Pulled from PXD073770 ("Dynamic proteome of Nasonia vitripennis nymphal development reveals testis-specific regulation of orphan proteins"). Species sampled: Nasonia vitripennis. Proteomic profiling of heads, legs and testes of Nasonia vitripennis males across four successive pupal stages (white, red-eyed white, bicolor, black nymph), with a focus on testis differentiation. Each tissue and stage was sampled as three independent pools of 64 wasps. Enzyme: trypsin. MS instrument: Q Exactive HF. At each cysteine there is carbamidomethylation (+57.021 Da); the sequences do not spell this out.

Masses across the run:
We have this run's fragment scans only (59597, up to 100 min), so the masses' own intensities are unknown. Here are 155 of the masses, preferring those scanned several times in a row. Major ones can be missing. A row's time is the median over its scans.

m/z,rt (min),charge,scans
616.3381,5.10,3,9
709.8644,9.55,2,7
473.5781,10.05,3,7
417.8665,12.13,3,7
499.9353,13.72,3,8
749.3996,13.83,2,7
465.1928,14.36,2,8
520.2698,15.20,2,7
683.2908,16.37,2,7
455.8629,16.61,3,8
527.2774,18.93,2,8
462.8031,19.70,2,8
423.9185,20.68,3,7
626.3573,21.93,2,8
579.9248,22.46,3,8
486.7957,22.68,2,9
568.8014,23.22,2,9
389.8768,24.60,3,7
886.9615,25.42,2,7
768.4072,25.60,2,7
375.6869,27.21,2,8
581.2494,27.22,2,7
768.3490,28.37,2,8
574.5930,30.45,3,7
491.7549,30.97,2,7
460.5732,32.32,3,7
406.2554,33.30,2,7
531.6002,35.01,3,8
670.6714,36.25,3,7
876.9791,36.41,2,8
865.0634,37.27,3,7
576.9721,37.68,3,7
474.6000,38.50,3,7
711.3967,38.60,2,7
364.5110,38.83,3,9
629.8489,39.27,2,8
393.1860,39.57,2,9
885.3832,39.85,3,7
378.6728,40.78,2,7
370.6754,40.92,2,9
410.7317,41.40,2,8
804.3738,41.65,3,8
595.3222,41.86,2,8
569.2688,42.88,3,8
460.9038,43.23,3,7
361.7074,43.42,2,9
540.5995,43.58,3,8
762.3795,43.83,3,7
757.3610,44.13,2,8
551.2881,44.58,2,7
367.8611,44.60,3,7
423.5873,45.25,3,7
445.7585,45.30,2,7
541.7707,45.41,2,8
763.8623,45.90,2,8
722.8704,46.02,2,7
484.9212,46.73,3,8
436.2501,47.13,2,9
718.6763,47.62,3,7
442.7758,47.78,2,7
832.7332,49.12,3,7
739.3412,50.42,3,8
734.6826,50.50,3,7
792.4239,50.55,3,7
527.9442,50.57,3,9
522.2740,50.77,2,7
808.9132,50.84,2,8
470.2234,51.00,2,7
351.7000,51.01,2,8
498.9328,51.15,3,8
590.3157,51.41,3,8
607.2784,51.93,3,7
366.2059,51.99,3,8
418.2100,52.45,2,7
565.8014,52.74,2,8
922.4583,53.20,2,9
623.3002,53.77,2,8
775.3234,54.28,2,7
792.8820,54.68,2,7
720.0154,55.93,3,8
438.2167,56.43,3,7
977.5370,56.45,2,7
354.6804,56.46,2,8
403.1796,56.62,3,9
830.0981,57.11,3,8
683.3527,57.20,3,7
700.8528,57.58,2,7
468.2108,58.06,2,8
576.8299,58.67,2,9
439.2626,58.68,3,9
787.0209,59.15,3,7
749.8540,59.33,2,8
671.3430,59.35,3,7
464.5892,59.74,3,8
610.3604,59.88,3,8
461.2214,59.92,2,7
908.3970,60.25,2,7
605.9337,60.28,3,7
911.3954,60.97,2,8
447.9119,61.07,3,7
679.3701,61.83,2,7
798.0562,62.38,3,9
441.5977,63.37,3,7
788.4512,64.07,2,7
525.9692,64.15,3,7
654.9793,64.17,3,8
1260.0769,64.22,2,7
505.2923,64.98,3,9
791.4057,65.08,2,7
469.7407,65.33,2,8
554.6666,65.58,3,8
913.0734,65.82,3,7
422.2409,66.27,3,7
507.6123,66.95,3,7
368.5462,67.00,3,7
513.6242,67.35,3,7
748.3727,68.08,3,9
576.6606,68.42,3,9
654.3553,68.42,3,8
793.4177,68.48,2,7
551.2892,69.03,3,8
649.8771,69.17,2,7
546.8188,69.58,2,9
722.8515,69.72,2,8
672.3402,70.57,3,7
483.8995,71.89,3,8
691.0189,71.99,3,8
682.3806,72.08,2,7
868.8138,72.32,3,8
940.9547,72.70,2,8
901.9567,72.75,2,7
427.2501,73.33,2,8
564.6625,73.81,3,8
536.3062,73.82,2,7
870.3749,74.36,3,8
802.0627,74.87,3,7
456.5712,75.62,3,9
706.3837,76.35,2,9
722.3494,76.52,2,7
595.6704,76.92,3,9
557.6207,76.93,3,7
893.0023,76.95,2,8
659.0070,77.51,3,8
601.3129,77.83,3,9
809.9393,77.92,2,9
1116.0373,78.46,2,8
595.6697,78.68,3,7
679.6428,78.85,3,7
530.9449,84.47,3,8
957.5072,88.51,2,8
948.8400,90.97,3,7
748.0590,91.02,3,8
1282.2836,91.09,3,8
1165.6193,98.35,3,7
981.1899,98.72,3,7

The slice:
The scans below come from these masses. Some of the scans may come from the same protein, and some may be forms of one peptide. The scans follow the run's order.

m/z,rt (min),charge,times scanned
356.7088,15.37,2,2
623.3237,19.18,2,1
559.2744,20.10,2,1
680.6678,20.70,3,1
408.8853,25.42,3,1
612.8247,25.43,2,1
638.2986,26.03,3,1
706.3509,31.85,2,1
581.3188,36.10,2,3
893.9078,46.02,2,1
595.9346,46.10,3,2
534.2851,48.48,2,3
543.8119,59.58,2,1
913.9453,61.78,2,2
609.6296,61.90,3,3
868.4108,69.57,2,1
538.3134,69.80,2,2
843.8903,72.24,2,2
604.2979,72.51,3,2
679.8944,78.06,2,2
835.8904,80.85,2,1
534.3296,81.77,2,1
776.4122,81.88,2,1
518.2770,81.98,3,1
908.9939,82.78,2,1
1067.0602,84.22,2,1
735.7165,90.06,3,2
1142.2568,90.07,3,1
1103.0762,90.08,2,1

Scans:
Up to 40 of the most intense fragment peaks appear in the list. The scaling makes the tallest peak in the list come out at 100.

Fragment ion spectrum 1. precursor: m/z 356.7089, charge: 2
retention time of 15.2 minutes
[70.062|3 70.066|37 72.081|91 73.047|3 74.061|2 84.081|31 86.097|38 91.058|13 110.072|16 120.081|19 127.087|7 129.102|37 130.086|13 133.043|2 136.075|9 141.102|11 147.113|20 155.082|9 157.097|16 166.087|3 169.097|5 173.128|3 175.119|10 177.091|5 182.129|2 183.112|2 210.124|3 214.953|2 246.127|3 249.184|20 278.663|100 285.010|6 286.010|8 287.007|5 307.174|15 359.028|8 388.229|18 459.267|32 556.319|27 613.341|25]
Ranked matches: {"VGPANVR": "98%"}
Ion assignments: 278.663 -> y5^2+; 72.081 -> imm(V); 129.102 -> a2; 70.066 -> imm(P); 459.267 -> y4; 556.319 -> y5; 613.341 -> y6; 388.229 -> y3; 157.097 -> b2; 307.174 -> y6^2+; 141.102 -> int PA-28; 175.119 -> y1; 155.082 -> int GP; 127.087 -> int GP-28; 169.097 -> int PA

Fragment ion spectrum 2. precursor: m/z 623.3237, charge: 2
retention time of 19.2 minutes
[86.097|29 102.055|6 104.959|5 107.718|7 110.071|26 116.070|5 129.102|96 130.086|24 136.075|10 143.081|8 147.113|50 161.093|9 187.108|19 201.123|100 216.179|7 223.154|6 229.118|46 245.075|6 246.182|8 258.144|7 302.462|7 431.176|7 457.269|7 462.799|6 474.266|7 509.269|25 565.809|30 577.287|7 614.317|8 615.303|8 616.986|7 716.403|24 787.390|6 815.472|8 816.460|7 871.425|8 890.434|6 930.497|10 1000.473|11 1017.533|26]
Ranked matches: {"DLSDVNKNNVK": "99%"}
Ion assignments: 201.123 -> a2; 129.102 -> y1-18; 147.113 -> y1; 229.118 -> b2; 565.809 -> y10^2+; 86.097 -> imm(L/I); 1017.533 -> y9; 509.269 -> y9^2+; 130.086 -> y1-17; 716.403 -> y6; 1000.473 -> b9; 930.497 -> y8; 815.472 -> y7; 246.182 -> y2; 614.317 -> precursor-18^2+; 431.176 -> b4; 474.266 -> y4

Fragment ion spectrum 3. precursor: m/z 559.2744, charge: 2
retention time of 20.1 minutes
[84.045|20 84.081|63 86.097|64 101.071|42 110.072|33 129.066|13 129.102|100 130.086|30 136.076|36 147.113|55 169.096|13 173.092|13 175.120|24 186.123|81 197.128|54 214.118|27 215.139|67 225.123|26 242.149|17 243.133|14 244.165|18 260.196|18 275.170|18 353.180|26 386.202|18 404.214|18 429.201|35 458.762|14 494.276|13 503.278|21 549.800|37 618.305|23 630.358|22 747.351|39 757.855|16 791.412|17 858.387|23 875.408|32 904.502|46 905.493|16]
Ranked matches: {"EIQEDVEQK": "99%"}
Ion assignments: 129.102 -> y1-18; 215.139 -> a2; 86.097 -> imm(L/I); 84.081 -> imm(K-17); 147.113 -> y1; 101.071 -> imm(Q); 747.351 -> y6; 429.201 -> y7-18^2+; 875.408 -> y7; 130.086 -> y1-17; 353.180 -> b3-18; 225.123 -> b2-18; 858.387 -> y7-17; 618.305 -> y5; 503.278 -> y4; 84.045 -> imm(E-18); 386.202 -> y3-18; 404.214 -> y3; 275.170 -> y2; 242.149 -> int IQ; 243.133 -> b2

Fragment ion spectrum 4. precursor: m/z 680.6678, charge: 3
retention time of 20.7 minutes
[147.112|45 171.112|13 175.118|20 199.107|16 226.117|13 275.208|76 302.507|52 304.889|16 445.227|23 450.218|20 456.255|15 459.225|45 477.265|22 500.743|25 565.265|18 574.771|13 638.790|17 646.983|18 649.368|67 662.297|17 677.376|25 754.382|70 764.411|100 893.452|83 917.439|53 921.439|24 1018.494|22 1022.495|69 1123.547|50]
Ranked matches: {"TPTRPSNYTEESSLSDKK": "99%"}
Ion assignments: 764.411 -> y7; 893.452 -> y8; 275.208 -> y2; 754.382 -> b7; 1022.495 -> y9; 917.439 -> b8; 1123.547 -> y10; 459.225 -> b8^2+; 147.112 -> y1; 500.743 -> b9-18^2+; 677.376 -> y6; 921.439 -> y16^2+; 477.265 -> y4; 1018.494 -> b9; 450.218 -> b8-18^2+; 565.265 -> b10-18^2+; 646.983 -> y17^3+; 638.790 -> b11^2+; 199.107 -> b2; 456.255 -> b4; 171.112 -> a2

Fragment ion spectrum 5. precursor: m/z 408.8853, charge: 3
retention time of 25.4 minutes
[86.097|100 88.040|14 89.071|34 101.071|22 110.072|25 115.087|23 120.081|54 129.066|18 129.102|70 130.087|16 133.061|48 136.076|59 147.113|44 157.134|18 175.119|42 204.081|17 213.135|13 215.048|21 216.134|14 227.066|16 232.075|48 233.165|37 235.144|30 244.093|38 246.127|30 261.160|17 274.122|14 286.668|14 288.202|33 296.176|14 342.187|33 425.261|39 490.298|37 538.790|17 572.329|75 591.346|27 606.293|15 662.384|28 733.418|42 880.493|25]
Ranked matches: {"ACIFAATGASKK": "99%"}
Ion assignments: 86.097 -> imm(L/I); 129.102 -> y1-18; 120.081 -> imm(F); 232.075 -> b2; 147.113 -> y1; 733.418 -> y8; 490.298 -> y5; 662.384 -> y7; 591.346 -> y6; 880.493 -> y9; 204.081 -> a2; 130.087 -> y1-17; 296.176 -> y6^2+

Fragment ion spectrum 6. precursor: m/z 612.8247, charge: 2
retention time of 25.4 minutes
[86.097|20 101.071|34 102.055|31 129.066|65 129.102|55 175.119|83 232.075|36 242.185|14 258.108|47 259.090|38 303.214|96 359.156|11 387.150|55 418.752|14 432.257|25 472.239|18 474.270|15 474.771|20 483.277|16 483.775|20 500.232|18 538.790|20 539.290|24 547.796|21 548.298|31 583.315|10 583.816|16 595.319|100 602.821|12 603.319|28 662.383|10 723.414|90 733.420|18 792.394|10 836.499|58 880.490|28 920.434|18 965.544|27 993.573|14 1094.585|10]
The same neutral mass as scan 5, at another charge and at about the same time. Shared peaks include that scan's b2, y7, y8 and y9.
Ranked matches: {"ACIFAATGASKK": "90%"}
Ion assignments: 129.102 -> y1-18; 232.075 -> b2; 880.490 -> y9; 86.097 -> imm(L/I); 733.420 -> y8; 993.573 -> y10; 662.383 -> y7

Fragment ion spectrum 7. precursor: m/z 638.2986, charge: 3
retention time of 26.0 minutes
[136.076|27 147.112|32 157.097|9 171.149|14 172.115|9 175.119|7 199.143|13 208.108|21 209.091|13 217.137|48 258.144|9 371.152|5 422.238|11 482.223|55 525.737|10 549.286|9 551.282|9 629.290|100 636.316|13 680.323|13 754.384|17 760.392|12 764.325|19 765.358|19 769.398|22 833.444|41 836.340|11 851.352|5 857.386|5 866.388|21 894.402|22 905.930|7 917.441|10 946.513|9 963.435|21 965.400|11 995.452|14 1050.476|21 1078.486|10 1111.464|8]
Ranked matches: {"TPTRPSNYTEESSLSDK picked at isotope +1": "90%"}
Ion assignments: 147.112 -> y1; 136.076 -> imm(Y); 894.402 -> y8; 765.358 -> y7; 754.384 -> b7; 995.452 -> y9; 636.316 -> y6; 917.441 -> b8; 549.286 -> y5; 905.930 -> y16^2+; 857.386 -> y15^2+

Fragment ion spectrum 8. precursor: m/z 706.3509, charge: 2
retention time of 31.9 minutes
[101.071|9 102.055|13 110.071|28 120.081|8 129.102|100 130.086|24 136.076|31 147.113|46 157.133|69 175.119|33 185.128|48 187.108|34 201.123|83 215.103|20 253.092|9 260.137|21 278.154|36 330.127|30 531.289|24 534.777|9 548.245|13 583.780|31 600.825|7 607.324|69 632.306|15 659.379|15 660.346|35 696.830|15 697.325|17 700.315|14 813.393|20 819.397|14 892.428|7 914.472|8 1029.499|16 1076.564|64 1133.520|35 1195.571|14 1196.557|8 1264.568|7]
Ranked matches: no confident match

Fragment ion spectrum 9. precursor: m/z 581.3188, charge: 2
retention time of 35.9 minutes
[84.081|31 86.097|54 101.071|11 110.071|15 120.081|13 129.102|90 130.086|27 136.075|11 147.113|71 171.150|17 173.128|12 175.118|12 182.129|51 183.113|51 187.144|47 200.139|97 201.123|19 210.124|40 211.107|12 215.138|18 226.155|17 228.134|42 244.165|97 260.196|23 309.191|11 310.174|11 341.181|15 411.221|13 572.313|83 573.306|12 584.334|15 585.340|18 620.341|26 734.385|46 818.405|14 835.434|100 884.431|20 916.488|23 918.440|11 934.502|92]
Ranked matches: {"QVVTNSCLIK": "99%"}
Ion assignments: 835.434 -> y7; 200.139 -> a2; 934.502 -> y8; 129.102 -> y1-18; 572.313 -> precursor-18^2+; 147.113 -> y1; 86.097 -> imm(L/I); 183.113 -> int VT-18; 734.385 -> y6; 228.134 -> b2; 210.124 -> b2-18; 84.081 -> imm(K-17); 130.086 -> y1-17; 620.341 -> y5; 260.196 -> y2; 916.488 -> y8-18; 884.431 -> b8-18; 201.123 -> int VT; 818.405 -> y7-17; 411.221 -> b4-17; 173.128 -> int VT-28; 211.107 -> b2-17; 101.071 -> a1; 309.191 -> b3-18; 310.174 -> b3-17

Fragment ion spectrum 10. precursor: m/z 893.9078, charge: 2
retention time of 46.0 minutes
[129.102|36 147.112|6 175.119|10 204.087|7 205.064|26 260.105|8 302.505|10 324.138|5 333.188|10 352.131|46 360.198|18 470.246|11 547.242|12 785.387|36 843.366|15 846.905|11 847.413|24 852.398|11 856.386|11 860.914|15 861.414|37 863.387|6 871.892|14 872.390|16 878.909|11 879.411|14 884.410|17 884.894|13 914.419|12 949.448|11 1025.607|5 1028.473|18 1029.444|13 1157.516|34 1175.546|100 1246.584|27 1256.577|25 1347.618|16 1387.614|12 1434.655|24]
Ranked matches: {"M[+15.9949]GFSTAPESQYTHWK picked at isotope +1": "90%"}
Ion assignments: 1175.546 -> y9; 352.131 -> b3; 129.102 -> y1-18; 1157.516 -> y9-18; 1246.584 -> y10; 205.064 -> b2; 1434.655 -> y12; 1347.618 -> y11; 884.894 -> precursor-17^2+; 949.448 -> y7; 470.246 -> y3; 333.188 -> y2; 147.112 -> y1; 324.138 -> a3

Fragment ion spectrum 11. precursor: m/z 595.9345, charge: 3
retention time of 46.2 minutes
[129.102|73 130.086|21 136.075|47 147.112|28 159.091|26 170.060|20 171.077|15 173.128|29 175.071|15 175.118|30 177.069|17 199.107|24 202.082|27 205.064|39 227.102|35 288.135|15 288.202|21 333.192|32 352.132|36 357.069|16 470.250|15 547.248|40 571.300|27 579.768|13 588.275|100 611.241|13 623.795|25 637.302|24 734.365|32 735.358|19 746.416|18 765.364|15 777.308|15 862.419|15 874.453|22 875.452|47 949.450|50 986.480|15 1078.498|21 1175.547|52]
Ranked matches: {"M[+15.9949]GFSTAPESQYTHWK": "99%"}
Ion assignments: 588.275 -> y9^2+; 129.102 -> y1-18; 1175.547 -> y9; 949.450 -> y7; 136.075 -> imm(Y); 547.248 -> b6-64; 205.064 -> b2; 352.132 -> b3; 227.102 -> int PE; 333.192 -> y2; 734.365 -> y5; 147.112 -> y1; 571.300 -> y4; 159.091 -> imm(W); 623.795 -> y10^2+; 199.107 -> int PE-28; 1078.498 -> y8; 130.086 -> y1-17; 177.069 -> a2; 862.419 -> y6; 470.250 -> y3; 288.135 -> b3-64; 579.768 -> y9-17^2+

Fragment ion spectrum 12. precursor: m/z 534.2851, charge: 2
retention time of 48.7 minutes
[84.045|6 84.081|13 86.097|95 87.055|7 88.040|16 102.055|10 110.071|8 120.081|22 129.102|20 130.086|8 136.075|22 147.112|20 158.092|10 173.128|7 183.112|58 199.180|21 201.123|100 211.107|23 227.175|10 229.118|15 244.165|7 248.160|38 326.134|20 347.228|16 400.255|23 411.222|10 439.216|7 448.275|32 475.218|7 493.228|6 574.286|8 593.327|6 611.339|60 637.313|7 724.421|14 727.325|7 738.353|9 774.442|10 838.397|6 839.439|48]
Ranked matches: {"EVDLYTVTK": "99%"}
Ion assignments: 201.123 -> a2; 86.097 -> imm(L/I); 611.339 -> y5; 248.160 -> y2; 448.275 -> y4; 211.107 -> b2-18; 136.075 -> imm(Y); 129.102 -> y1-18; 326.134 -> b3-18; 147.112 -> y1; 88.040 -> imm(D); 347.228 -> y3; 229.118 -> b2; 724.421 -> y6; 84.081 -> imm(K-17); 102.055 -> a1; 411.222 -> y7-18^2+; 130.086 -> y1-17; 439.216 -> b4-18; 84.045 -> imm(E-18); 593.327 -> y5-18; 493.228 -> int DLYT

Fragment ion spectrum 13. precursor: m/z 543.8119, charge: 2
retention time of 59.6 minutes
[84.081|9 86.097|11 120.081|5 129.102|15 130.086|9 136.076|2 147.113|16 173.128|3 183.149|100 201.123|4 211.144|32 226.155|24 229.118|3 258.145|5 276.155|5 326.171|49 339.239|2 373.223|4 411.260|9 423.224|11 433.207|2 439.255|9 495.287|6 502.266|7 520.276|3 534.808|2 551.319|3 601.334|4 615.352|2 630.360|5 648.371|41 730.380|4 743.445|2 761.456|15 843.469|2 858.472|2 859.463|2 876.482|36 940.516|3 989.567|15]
Ranked matches: {"SLEQVLIER": "45%", "KIVNEINEK": "10%"}
Different peptides fit this precursor.
Ion assignments (first sequence): 86.097 -> imm(L/I); 201.123 -> b2; 173.128 -> a2; 534.808 -> precursor-18^2+

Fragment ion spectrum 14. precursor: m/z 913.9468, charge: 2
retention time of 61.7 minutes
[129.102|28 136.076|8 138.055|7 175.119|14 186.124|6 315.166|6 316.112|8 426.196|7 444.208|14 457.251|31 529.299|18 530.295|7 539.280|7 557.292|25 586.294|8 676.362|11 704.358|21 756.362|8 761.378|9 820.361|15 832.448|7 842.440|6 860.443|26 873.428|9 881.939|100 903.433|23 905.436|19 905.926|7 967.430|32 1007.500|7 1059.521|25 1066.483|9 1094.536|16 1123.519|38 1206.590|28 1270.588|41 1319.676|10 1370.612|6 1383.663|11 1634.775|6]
Ranked matches: {"KGEEIFGVFSM[+15.9949]EPNAR": "90%"}
Ion assignments: 881.939 -> precursor-64^2+; 1270.588 -> y11; 1123.519 -> y10; 967.430 -> y8; 457.251 -> y4; 1206.590 -> y11-64; 860.443 -> b8; 1059.521 -> y10-64; 557.292 -> b5; 903.433 -> y8-64; 704.358 -> b6; 905.436 -> precursor-17^2+; 529.299 -> a5; 1094.536 -> b10; 820.361 -> y7; 444.208 -> b4; 175.119 -> y1; 676.362 -> a6; 1383.663 -> y12; 1319.676 -> y12-64; 761.378 -> b7; 756.362 -> y7-64; 586.294 -> y5; 316.112 -> int GEE; 539.280 -> b5-18; 426.196 -> b4-18; 315.166 -> b3; 1370.612 -> b12; 1634.775 -> y15-64; 186.124 -> b2; 842.440 -> b8-18

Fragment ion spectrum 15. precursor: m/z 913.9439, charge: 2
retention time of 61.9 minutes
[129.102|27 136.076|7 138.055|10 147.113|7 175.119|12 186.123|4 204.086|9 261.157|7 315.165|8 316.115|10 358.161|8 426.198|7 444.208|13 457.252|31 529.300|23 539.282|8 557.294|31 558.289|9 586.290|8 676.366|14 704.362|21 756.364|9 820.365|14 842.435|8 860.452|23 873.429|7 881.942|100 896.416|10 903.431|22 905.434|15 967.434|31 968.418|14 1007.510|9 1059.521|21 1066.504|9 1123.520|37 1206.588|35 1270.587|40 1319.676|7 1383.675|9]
Same precursor as scan 14 and at about the same time. Recurring here: scan 14's y1, y4, y5, y7, y8, y10, y11 and y12.
Ranked matches: {"KGEEIFGVFSM[+15.9949]EPNAR": "99%"}
Ion assignments: 881.942 -> precursor-64^2+; 1270.587 -> y11; 1123.520 -> y10; 1206.588 -> y11-64; 457.252 -> y4; 967.434 -> y8; 557.294 -> b5; 860.452 -> b8; 529.300 -> a5; 903.431 -> y8-64; 1059.521 -> y10-64; 704.362 -> b6; 905.434 -> precursor-17^2+; 676.366 -> a6; 820.365 -> y7; 444.208 -> b4; 175.119 -> y1; 316.115 -> int GEE; 756.364 -> y7-64; 1383.675 -> y12; 1007.510 -> b9; 1066.504 -> y9; 539.282 -> b5-18; 315.165 -> b3; 586.290 -> y5; 842.435 -> b8-18; 426.198 -> b4-18; 1319.676 -> y12-64; 186.123 -> b2

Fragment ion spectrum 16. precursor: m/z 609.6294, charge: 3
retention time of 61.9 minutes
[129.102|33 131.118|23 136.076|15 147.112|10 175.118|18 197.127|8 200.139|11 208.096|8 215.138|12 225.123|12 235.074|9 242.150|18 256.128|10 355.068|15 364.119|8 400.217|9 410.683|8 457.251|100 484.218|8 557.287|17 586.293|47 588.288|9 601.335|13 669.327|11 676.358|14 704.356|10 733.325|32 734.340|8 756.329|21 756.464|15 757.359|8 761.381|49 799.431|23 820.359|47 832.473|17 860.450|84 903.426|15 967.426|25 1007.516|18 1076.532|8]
Same neutral mass as scan 15, at another charge and at about the same time. Shared peaks include that scan's b6, b8, b9, y1, y4, y5, y7 and y8.
Ranked matches: {"KGEEIFGVFSM[+15.9949]EPNAR": "99%"}
Ion assignments: 457.251 -> y4; 860.450 -> b8; 761.381 -> b7; 820.359 -> y7; 586.293 -> y5; 733.325 -> y6; 967.426 -> y8; 175.118 -> y1; 1007.516 -> b9; 557.287 -> b5; 903.426 -> y8-64; 669.327 -> y6-64; 704.356 -> b6; 235.074 -> int SM[+15.9949]; 484.218 -> y8^2+; 364.119 -> int SM[+15.9949]E; 1076.532 -> b10-18; 410.683 -> y7^2+; 734.340 -> b13^2+

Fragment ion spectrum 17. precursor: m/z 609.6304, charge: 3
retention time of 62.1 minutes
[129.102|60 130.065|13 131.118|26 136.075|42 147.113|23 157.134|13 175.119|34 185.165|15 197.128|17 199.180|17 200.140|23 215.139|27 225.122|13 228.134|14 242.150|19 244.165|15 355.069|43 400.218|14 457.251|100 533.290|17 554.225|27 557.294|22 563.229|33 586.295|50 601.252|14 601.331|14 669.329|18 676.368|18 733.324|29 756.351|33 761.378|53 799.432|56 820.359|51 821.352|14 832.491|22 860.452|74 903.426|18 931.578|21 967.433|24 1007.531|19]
Same precursor as scan 16 and at about the same time. Recurring here: scan 16's b8, b9, y1, y4, y5, y6, y7 and y8.
Ranked matches: {"KGEEIFGVFSM[+15.9949]EPNAR": "99%"}
Ion assignments: 457.251 -> y4; 860.452 -> b8; 761.378 -> b7; 820.359 -> y7; 586.295 -> y5; 175.119 -> y1; 733.324 -> y6; 967.433 -> y8; 557.294 -> b5; 1007.531 -> b9; 669.329 -> y6-64; 903.426 -> y8-64

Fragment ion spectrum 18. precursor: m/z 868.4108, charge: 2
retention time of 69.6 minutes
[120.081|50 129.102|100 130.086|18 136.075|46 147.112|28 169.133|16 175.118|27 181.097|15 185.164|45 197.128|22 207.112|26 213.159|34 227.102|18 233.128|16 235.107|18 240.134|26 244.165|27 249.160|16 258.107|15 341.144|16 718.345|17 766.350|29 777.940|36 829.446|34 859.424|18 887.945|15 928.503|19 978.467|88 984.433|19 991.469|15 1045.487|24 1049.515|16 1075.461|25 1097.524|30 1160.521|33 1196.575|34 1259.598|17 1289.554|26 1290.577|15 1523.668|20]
Ranked matches: {"IVSFEN[+0.9840]GESTYGLYR": "90%"}
Ion assignments: 120.081 -> imm(F); 136.075 -> imm(Y); 185.164 -> a2; 213.159 -> b2; 1160.521 -> y10; 175.118 -> y1; 1289.554 -> y11; 1045.487 -> y9; 1523.668 -> y13; 859.424 -> y7

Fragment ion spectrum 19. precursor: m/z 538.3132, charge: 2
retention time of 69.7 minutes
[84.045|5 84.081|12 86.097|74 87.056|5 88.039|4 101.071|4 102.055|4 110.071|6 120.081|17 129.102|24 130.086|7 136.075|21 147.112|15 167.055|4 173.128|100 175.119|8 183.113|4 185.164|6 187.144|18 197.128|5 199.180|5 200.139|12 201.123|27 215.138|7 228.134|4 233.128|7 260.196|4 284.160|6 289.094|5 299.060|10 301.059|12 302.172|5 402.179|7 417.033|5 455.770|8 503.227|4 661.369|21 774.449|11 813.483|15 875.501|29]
Ranked matches: {"SITICQLLK": "99%"}
Ion assignments: 173.128 -> a2; 86.097 -> imm(L/I); 875.501 -> y7; 201.123 -> b2; 129.102 -> y1-18; 661.369 -> y5; 187.144 -> int IT-28; 147.112 -> y1; 84.081 -> imm(K-17); 774.449 -> y6; 130.086 -> y1-17; 402.179 -> int ICQ; 215.138 -> int IT; 284.160 -> b3-18; 84.045 -> imm(Q-17); 302.172 -> b3; 197.128 -> int IT-18; 289.094 -> int CQ; 260.196 -> y2; 183.113 -> b2-18; 101.071 -> imm(Q); 503.227 -> int TICQ

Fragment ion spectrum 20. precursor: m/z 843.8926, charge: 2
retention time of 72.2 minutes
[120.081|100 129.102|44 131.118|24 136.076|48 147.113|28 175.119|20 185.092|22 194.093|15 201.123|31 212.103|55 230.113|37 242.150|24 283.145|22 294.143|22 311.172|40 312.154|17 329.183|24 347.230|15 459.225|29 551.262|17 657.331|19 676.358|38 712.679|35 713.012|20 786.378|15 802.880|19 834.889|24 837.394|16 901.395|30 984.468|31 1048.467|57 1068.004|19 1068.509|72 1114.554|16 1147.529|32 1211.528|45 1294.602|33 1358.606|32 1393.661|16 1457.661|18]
Ranked matches: {"QTVFYFDEYM[+15.9949]TVK": "99%"}
Ion assignments: 120.081 -> imm(F); 1048.467 -> y8; 212.103 -> b2-18; 136.076 -> imm(Y); 1211.528 -> y9; 129.102 -> y1-18; 311.172 -> b3-18; 230.113 -> b2; 1294.602 -> y10-64; 1358.606 -> y10; 1147.529 -> y9-64; 201.123 -> int TV; 984.468 -> y8-64; 901.395 -> b7; 459.225 -> b4-17; 147.113 -> y1; 834.889 -> precursor-18^2+; 329.183 -> b3; 657.331 -> y5; 1457.661 -> y11; 312.154 -> b3-17; 837.394 -> y7-64; 1393.661 -> y11-64; 347.230 -> y3; 786.378 -> b6

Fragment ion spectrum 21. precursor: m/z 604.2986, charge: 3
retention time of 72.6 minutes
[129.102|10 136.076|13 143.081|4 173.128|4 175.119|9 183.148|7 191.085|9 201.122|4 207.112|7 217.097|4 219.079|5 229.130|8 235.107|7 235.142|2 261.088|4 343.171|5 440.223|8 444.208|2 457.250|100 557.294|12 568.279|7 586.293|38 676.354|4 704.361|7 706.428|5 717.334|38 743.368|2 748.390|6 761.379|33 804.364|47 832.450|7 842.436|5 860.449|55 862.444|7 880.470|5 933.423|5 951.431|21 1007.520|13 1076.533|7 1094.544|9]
Against scan 16, this peptide measures about 15.99 Da lighter. Recurring here: scan 16's b5, b6, b7, b8, b9, y1, y4 and y5. Shifted by that mass: that scan's y6 to 717.334, y7 to 804.364, y8 to 951.431.
Ranked matches: {"KGEEIFGVFSMEPNAR": "99%"}
Ion assignments: 457.250 -> y4; 860.449 -> b8; 804.364 -> y7; 717.334 -> y6; 586.293 -> y5; 761.379 -> b7; 951.431 -> y8; 1007.520 -> b9; 557.294 -> b5; 175.119 -> y1; 191.085 -> int SM-28; 1094.544 -> b10; 440.223 -> y4-17; 229.130 -> y4^2+; 568.279 -> y5-18; 207.112 -> int FS-28; 235.107 -> int FS; 832.450 -> a8; 1076.533 -> b10-18; 704.361 -> b6; 219.079 -> int SM; 842.436 -> b8-18; 933.423 -> y8-18; 343.171 -> y3-17; 261.088 -> int ME; 217.097 -> int FS-18; 444.208 -> b4; 743.368 -> b7-18

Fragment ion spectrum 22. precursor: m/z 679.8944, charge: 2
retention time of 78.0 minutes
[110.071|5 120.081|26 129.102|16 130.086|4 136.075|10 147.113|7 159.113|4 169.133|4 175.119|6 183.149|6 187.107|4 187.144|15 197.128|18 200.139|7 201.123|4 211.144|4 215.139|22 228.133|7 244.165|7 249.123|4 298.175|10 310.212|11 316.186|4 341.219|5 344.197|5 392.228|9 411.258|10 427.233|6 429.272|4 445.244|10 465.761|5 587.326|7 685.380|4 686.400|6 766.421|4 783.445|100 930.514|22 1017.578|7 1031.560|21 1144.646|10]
Ranked matches: {"ITLTFPVINNAR": "99%"}
Ion assignments: 783.445 -> y7; 120.081 -> imm(F); 215.139 -> b2; 930.514 -> y8; 1031.560 -> y9; 197.128 -> b2-18; 187.144 -> a2; 310.212 -> b3-18; 1144.646 -> y10; 298.175 -> int TLT-18; 411.258 -> b4-18; 445.244 -> int TFPV; 392.228 -> y7^2+; 587.326 -> y5; 228.133 -> int IN; 200.139 -> int IN-28; 175.119 -> y1; 686.400 -> y6; 344.197 -> int FPV; 465.761 -> y8^2+; 766.421 -> y7-17; 316.186 -> int TLT; 249.123 -> int TF; 429.272 -> b4

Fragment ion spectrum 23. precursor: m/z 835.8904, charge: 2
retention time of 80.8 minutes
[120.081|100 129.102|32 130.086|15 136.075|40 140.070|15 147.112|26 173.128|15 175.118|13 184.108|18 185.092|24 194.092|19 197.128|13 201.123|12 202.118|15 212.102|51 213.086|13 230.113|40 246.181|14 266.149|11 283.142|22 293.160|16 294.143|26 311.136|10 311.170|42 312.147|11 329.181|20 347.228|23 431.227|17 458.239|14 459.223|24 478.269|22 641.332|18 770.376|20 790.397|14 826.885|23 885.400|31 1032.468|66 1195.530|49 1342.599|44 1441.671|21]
Compared with scan 20, the neutral mass is about 16.00 Da lighter. Shared peaks include that scan's b2, b3, y1 and y3. Moved by the same mass: that scan's y5 to 641.332, y8 to 1032.468, y9 to 1195.530, y10 to 1342.599, y11 to 1441.671.
Ranked matches: {"QTVFYFDEYMTVK": "99%"}
Ion assignments: 120.081 -> imm(F); 1032.468 -> y8; 212.102 -> b2-18; 1195.530 -> y9; 1342.599 -> y10; 311.170 -> b3-18; 136.075 -> imm(Y); 230.113 -> b2; 129.102 -> y1-18; 885.400 -> y7; 147.112 -> y1; 459.223 -> b4-17; 826.885 -> precursor-18^2+; 347.228 -> y3; 478.269 -> y4; 283.142 -> int FY-28; 1441.671 -> y11; 329.181 -> b3; 770.376 -> y6; 641.332 -> y5; 130.086 -> y1-17; 202.118 -> a2; 173.128 -> int TV-28; 246.181 -> y2; 458.239 -> b4-18; 213.086 -> b2-17; 201.123 -> int TV; 311.136 -> int FY

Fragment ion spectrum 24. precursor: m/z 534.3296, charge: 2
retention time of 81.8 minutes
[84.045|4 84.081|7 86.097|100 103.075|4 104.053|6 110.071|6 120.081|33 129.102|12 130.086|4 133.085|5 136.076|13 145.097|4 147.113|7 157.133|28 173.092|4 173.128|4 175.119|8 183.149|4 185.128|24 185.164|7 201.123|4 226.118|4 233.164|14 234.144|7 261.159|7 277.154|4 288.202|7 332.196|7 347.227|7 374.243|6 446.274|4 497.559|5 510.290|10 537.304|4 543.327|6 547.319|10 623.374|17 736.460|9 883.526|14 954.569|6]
Ranked matches: {"IAFILYLSK": "99%"}
Ion assignments: 86.097 -> imm(L/I); 120.081 -> imm(F); 157.133 -> a2; 185.128 -> b2; 623.374 -> y5; 883.526 -> y7; 233.164 -> int FI-28; 136.076 -> imm(Y); 129.102 -> y1-18; 510.290 -> y4; 736.460 -> y6; 332.196 -> b3; 261.159 -> int FI; 147.113 -> y1; 347.227 -> y3; 234.144 -> y2; 84.081 -> imm(K-17); 954.569 -> y8; 374.243 -> int FIL; 201.123 -> int LS; 173.128 -> int LS-28; 130.086 -> y1-17; 537.304 -> int FILY; 277.154 -> int LY

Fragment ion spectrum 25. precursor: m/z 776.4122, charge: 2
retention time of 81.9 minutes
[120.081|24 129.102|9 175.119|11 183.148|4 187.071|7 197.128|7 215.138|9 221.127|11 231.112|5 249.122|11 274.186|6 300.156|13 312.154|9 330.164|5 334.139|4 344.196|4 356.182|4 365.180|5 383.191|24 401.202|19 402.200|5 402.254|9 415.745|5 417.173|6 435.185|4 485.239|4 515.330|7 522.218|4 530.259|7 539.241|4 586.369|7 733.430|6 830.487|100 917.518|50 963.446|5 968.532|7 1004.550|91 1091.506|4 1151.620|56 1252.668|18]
Ranked matches: {"ADLTFSSPFALQVR": "99%"}
Ion assignments: 830.487 -> y7; 1004.550 -> y9; 1151.620 -> y10; 917.518 -> y8; 120.081 -> imm(F); 383.191 -> b4-18; 401.202 -> b4; 1252.668 -> y11; 300.156 -> b3; 175.119 -> y1; 221.127 -> int TF-28; 249.122 -> int TF; 312.154 -> int DLT-18; 215.138 -> int LT; 530.259 -> b5-18; 197.128 -> int LT-18; 515.330 -> y4; 586.369 -> y5; 187.071 -> b2; 274.186 -> y2; 733.430 -> y6; 415.745 -> y7^2+; 231.112 -> int TF-18; 330.164 -> int DLT

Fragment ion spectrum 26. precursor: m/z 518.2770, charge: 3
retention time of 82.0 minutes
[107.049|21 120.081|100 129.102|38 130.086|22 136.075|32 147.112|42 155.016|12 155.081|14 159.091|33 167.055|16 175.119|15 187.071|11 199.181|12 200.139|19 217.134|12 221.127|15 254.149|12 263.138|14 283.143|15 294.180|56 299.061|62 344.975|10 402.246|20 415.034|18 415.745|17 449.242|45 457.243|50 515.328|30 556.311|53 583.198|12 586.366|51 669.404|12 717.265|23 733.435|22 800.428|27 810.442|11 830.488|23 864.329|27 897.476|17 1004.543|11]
Ranked matches: {"ADLTFSSPFALQVR picked at isotope +1": "99%"}
Ion assignments: 120.081 -> imm(F); 586.366 -> y5; 449.242 -> int LTFS; 515.328 -> y4; 830.488 -> y7; 733.435 -> y6; 402.246 -> y3; 415.745 -> y7^2+; 175.119 -> y1; 1004.543 -> y9; 187.071 -> b2

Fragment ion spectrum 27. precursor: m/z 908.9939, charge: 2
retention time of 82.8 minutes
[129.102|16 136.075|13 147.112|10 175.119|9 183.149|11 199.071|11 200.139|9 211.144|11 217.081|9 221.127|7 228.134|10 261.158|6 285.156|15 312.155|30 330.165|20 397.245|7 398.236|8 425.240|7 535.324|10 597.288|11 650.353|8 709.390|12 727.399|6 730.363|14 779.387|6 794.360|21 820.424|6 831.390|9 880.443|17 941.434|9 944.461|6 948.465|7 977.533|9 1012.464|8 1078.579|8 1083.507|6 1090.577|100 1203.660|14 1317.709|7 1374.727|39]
Ranked matches: {"ESLIGNLPITEDQFIK": "90%"}
Ion assignments: 1090.577 -> y9; 1374.727 -> y12; 312.155 -> b3-18; 330.165 -> b3; 880.443 -> y7; 129.102 -> y1-18; 285.156 -> int IGN; 1203.660 -> y10; 709.390 -> b7-18; 211.144 -> int LP; 597.288 -> b6-17; 183.149 -> int LP-28; 199.071 -> b2-18; 228.134 -> int NL; 535.324 -> y4; 147.112 -> y1; 217.081 -> b2; 200.139 -> int NL-28; 650.353 -> y5; 1317.709 -> y11; 425.240 -> b4-18; 727.399 -> b7; 779.387 -> y6; 261.158 -> int FI

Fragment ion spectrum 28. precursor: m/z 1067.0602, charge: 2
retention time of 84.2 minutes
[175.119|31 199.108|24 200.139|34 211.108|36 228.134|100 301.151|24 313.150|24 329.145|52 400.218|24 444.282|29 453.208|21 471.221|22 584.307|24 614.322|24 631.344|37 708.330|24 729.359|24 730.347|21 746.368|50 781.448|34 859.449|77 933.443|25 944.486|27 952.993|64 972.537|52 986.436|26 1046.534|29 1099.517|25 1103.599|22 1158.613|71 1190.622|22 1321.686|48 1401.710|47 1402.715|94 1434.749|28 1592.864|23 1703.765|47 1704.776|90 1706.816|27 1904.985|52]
Ranked matches: {"VQPTNGTLYWILDKDAAGGL picked at isotope +1": "90%"}
Ion assignments: 228.134 -> b2; 859.449 -> y9; 1158.613 -> y11; 952.993 -> y18^2+; 1904.985 -> y18; 972.537 -> y10; 746.368 -> y8; 1321.686 -> y12; 631.344 -> y7; 211.108 -> b2-17; 200.139 -> a2; 1434.749 -> y13; 944.486 -> y18-17^2+; 584.307 -> int PTNGTL; 313.150 -> int PTN; 614.322 -> y7-17; 199.108 -> int PT; 471.221 -> int PTNGT

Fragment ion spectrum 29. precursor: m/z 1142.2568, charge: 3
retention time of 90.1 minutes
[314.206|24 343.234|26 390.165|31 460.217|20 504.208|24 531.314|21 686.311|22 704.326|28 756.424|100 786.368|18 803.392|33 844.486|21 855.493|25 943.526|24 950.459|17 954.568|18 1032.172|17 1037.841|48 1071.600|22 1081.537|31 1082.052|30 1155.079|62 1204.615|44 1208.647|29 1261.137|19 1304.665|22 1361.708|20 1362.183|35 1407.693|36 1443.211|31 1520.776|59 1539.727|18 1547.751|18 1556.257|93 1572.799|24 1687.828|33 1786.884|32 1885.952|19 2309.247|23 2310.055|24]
Ranked matches: {"SLIPEYNSLVFFEVVDNSYHQVAEITSPVK": "90%"}
Ion assignments: 756.424 -> y7-17; 1556.257 -> y27^2+; 1155.079 -> y20^2+; 1037.841 -> y27^3+; 1204.615 -> y21^2+; 1687.828 -> y15; 1786.884 -> y16; 1443.211 -> y25^2+; 390.165 -> int PEY; 1081.537 -> y19^2+; 1208.647 -> y11; 704.326 -> int PEYNSL; 343.234 -> y3; 314.206 -> b3; 504.208 -> int PEYN; 1572.799 -> y14; 1071.600 -> y10; 1304.665 -> y23^2+; 844.486 -> y8; 531.314 -> y5; 1361.708 -> y24^2+; 1261.137 -> y22^2+; 1885.952 -> y17; 1547.751 -> y27-17^2+

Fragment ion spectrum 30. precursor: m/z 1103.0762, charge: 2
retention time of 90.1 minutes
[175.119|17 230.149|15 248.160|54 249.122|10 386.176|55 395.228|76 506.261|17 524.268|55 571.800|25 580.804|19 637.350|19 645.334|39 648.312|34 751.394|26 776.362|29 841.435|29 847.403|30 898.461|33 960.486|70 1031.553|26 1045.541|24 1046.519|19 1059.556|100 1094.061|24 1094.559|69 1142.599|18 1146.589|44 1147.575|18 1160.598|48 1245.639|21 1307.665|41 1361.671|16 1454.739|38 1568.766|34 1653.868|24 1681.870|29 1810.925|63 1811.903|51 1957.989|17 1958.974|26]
Ranked matches: {"RNDYVQALVTFFNIEFTK": "99%"}
Ion assignments: 1059.556 -> b9; 395.228 -> y3; 960.486 -> b8; 1094.559 -> precursor-17^2+; 1810.925 -> b15; 386.176 -> b3; 524.268 -> y4; 248.160 -> y2; 1160.598 -> b10; 1146.589 -> y9; 1307.665 -> b11; 645.334 -> b11-18^2+; 1454.739 -> b12; 1568.766 -> b13; 648.312 -> b5; 898.461 -> y7; 847.403 -> b7; 776.362 -> b6; 841.435 -> b14^2+; 1681.870 -> b14; 751.394 -> y6; 1031.553 -> a9; 571.800 -> b10-18^2+; 1045.541 -> y8; 1094.061 -> precursor-18^2+; 1653.868 -> a14; 1245.639 -> y10; 580.804 -> b10^2+; 637.350 -> y5; 1142.599 -> b10-18; 1957.989 -> b16; 506.261 -> y4-18; 230.149 -> y2-18; 249.122 -> int TF

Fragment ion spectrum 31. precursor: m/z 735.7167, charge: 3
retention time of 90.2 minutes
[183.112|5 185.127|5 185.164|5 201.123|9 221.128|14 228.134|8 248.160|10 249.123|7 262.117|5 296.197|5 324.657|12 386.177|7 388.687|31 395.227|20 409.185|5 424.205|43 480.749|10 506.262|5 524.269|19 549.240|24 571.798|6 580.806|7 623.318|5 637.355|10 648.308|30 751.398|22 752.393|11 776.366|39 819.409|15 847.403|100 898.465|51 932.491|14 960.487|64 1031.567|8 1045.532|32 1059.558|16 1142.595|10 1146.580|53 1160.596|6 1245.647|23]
Same neutral mass as scan 30, in a different charge state and at about the same time. Shared peaks include scan 30's y3, y4, y5, y6, y7, y8, y9 and y10.
Ranked matches: {"RNDYVQALVTFFNIEFTK": "99%"}
Ion assignments: 847.403 -> b7; 960.487 -> b8; 1146.580 -> y9; 898.465 -> y7; 424.205 -> b7^2+; 776.366 -> b6; 1045.532 -> y8; 388.687 -> b6^2+; 648.308 -> b5; 549.240 -> b4; 1245.647 -> y10; 751.398 -> y6; 395.227 -> y3; 524.269 -> y4; 1059.558 -> b9; 819.409 -> a7; 221.128 -> int TF-28; 932.491 -> a8; 324.657 -> b5^2+; 248.160 -> y2; 637.355 -> y5; 480.749 -> b8^2+; 1142.595 -> b10-18; 201.123 -> int VT; 1031.567 -> a9; 228.134 -> int VQ; 386.177 -> b3; 580.806 -> b10^2+; 249.123 -> int TF; 1160.596 -> b10; 571.798 -> b10-18^2+; 262.117 -> int FN; 409.185 -> int FFN; 185.127 -> int AL; 506.262 -> y4-18; 183.112 -> int VT-18

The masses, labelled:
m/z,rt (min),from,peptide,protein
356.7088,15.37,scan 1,VGPANVR,uS12 prolyl 3-hydroxylase (A0A7M7QDC0)
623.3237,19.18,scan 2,DLSDVNKNNVK,uS12 prolyl 3-hydroxylase (A0A7M7QDC0)
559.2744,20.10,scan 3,EIQEDVEQK,uS12 prolyl 3-hydroxylase (A0A7M7QDC0)
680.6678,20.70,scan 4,TPTRPSNYTEESSLSDKK,uS12 prolyl 3-hydroxylase (A0A7M7QDC0)
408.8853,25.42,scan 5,ACIFAATGASKK,6-phosphogluconolactonase (A0A7M7G857)
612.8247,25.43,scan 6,ACIFAATGASKK,6-phosphogluconolactonase (A0A7M7G857)
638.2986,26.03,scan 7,TPTRPSNYTEESSLSDK picked at isotope +1,uS12 prolyl 3-hydroxylase (A0A7M7QDC0)
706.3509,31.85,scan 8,not assigned,-
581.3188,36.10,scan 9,QVVTNSCLIK,type I protein arginine methyltransferase (A0A7M7M1N1)
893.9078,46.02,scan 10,M[+15.9949]GFSTAPESQYTHWK picked at isotope +1,type I protein arginine methyltransferase (A0A7M7M1N1)
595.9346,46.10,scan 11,M[+15.9949]GFSTAPESQYTHWK,type I protein arginine methyltransferase (A0A7M7M1N1)
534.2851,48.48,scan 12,EVDLYTVTK,type I protein arginine methyltransferase (A0A7M7M1N1)
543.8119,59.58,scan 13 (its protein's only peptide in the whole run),SLEQVLIER (only a guess),"Homeobox protein cut-like (A0A7M7Q1Q3), if the peptide is right (rests on one peptide)"
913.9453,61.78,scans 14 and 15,KGEEIFGVFSM[+15.9949]EPNAR,type I protein arginine methyltransferase (A0A7M7M1N1)
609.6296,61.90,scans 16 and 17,KGEEIFGVFSM[+15.9949]EPNAR,type I protein arginine methyltransferase (A0A7M7M1N1)
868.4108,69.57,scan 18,IVSFEN[+0.9840]GESTYGLYR,6-phosphogluconolactonase (A0A7M7G857)
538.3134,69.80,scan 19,SITICQLLK,uS12 prolyl 3-hydroxylase (A0A7M7QDC0)
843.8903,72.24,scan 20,QTVFYFDEYM[+15.9949]TVK,type I protein arginine methyltransferase (A0A7M7M1N1)
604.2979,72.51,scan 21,KGEEIFGVFSMEPNAR,type I protein arginine methyltransferase (A0A7M7M1N1)
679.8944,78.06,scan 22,ITLTFPVINNAR,6-phosphogluconolactonase (A0A7M7G857)
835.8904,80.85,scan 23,QTVFYFDEYMTVK,type I protein arginine methyltransferase (A0A7M7M1N1)
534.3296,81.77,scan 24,IAFILYLSK,uS12 prolyl 3-hydroxylase (A0A7M7QDC0)
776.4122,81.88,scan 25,ADLTFSSPFALQVR,type I protein arginine methyltransferase (A0A7M7M1N1)
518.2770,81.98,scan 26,ADLTFSSPFALQVR picked at isotope +1,type I protein arginine methyltransferase (A0A7M7M1N1)
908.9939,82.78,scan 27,ESLIGNLPITEDQFIK,6-phosphogluconolactonase (A0A7M7G857)
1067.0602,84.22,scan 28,VQPTNGTLYWILDKDAAGGL picked at isotope +1,6-phosphogluconolactonase (A0A7M7G857)
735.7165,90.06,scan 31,RNDYVQALVTFFNIEFTK,type I protein arginine methyltransferase (A0A7M7M1N1)
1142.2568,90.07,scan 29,SLIPEYNSLVFFEVVDNSYHQVAEITSPVK,uS12 prolyl 3-hydroxylase (A0A7M7QDC0)
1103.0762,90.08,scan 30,RNDYVQALVTFFNIEFTK,type I protein arginine methyltransferase (A0A7M7M1N1)

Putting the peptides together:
- Scans 1, 2, 3, 4, 7, 19, 24 and 29: 8 peptides of uS12 prolyl 3-hydroxylase (A0A7M7QDC0). These scans cover residues 93-103, 154-162, 189-218, 272-280, 311-317, 340-348 and 436-453 of its 648 residues.
- Scans 5, 6, 18, 22, 27 and 28: 5 peptides of 6-phosphogluconolactonase (100119366, A0A7M7G857). These scans cover residues 72-102, 176-199 and 217-236 of its 236 residues.
- Scans 9, 10, 11, 12, 14, 15, 16, 17, 20, 21, 23, 25, 26, 30 and 31: 7 peptides of type I protein arginine methyltransferase (A0A7M7M1N1). These scans cover residues 257-307 and 312-355 of its 384 residues.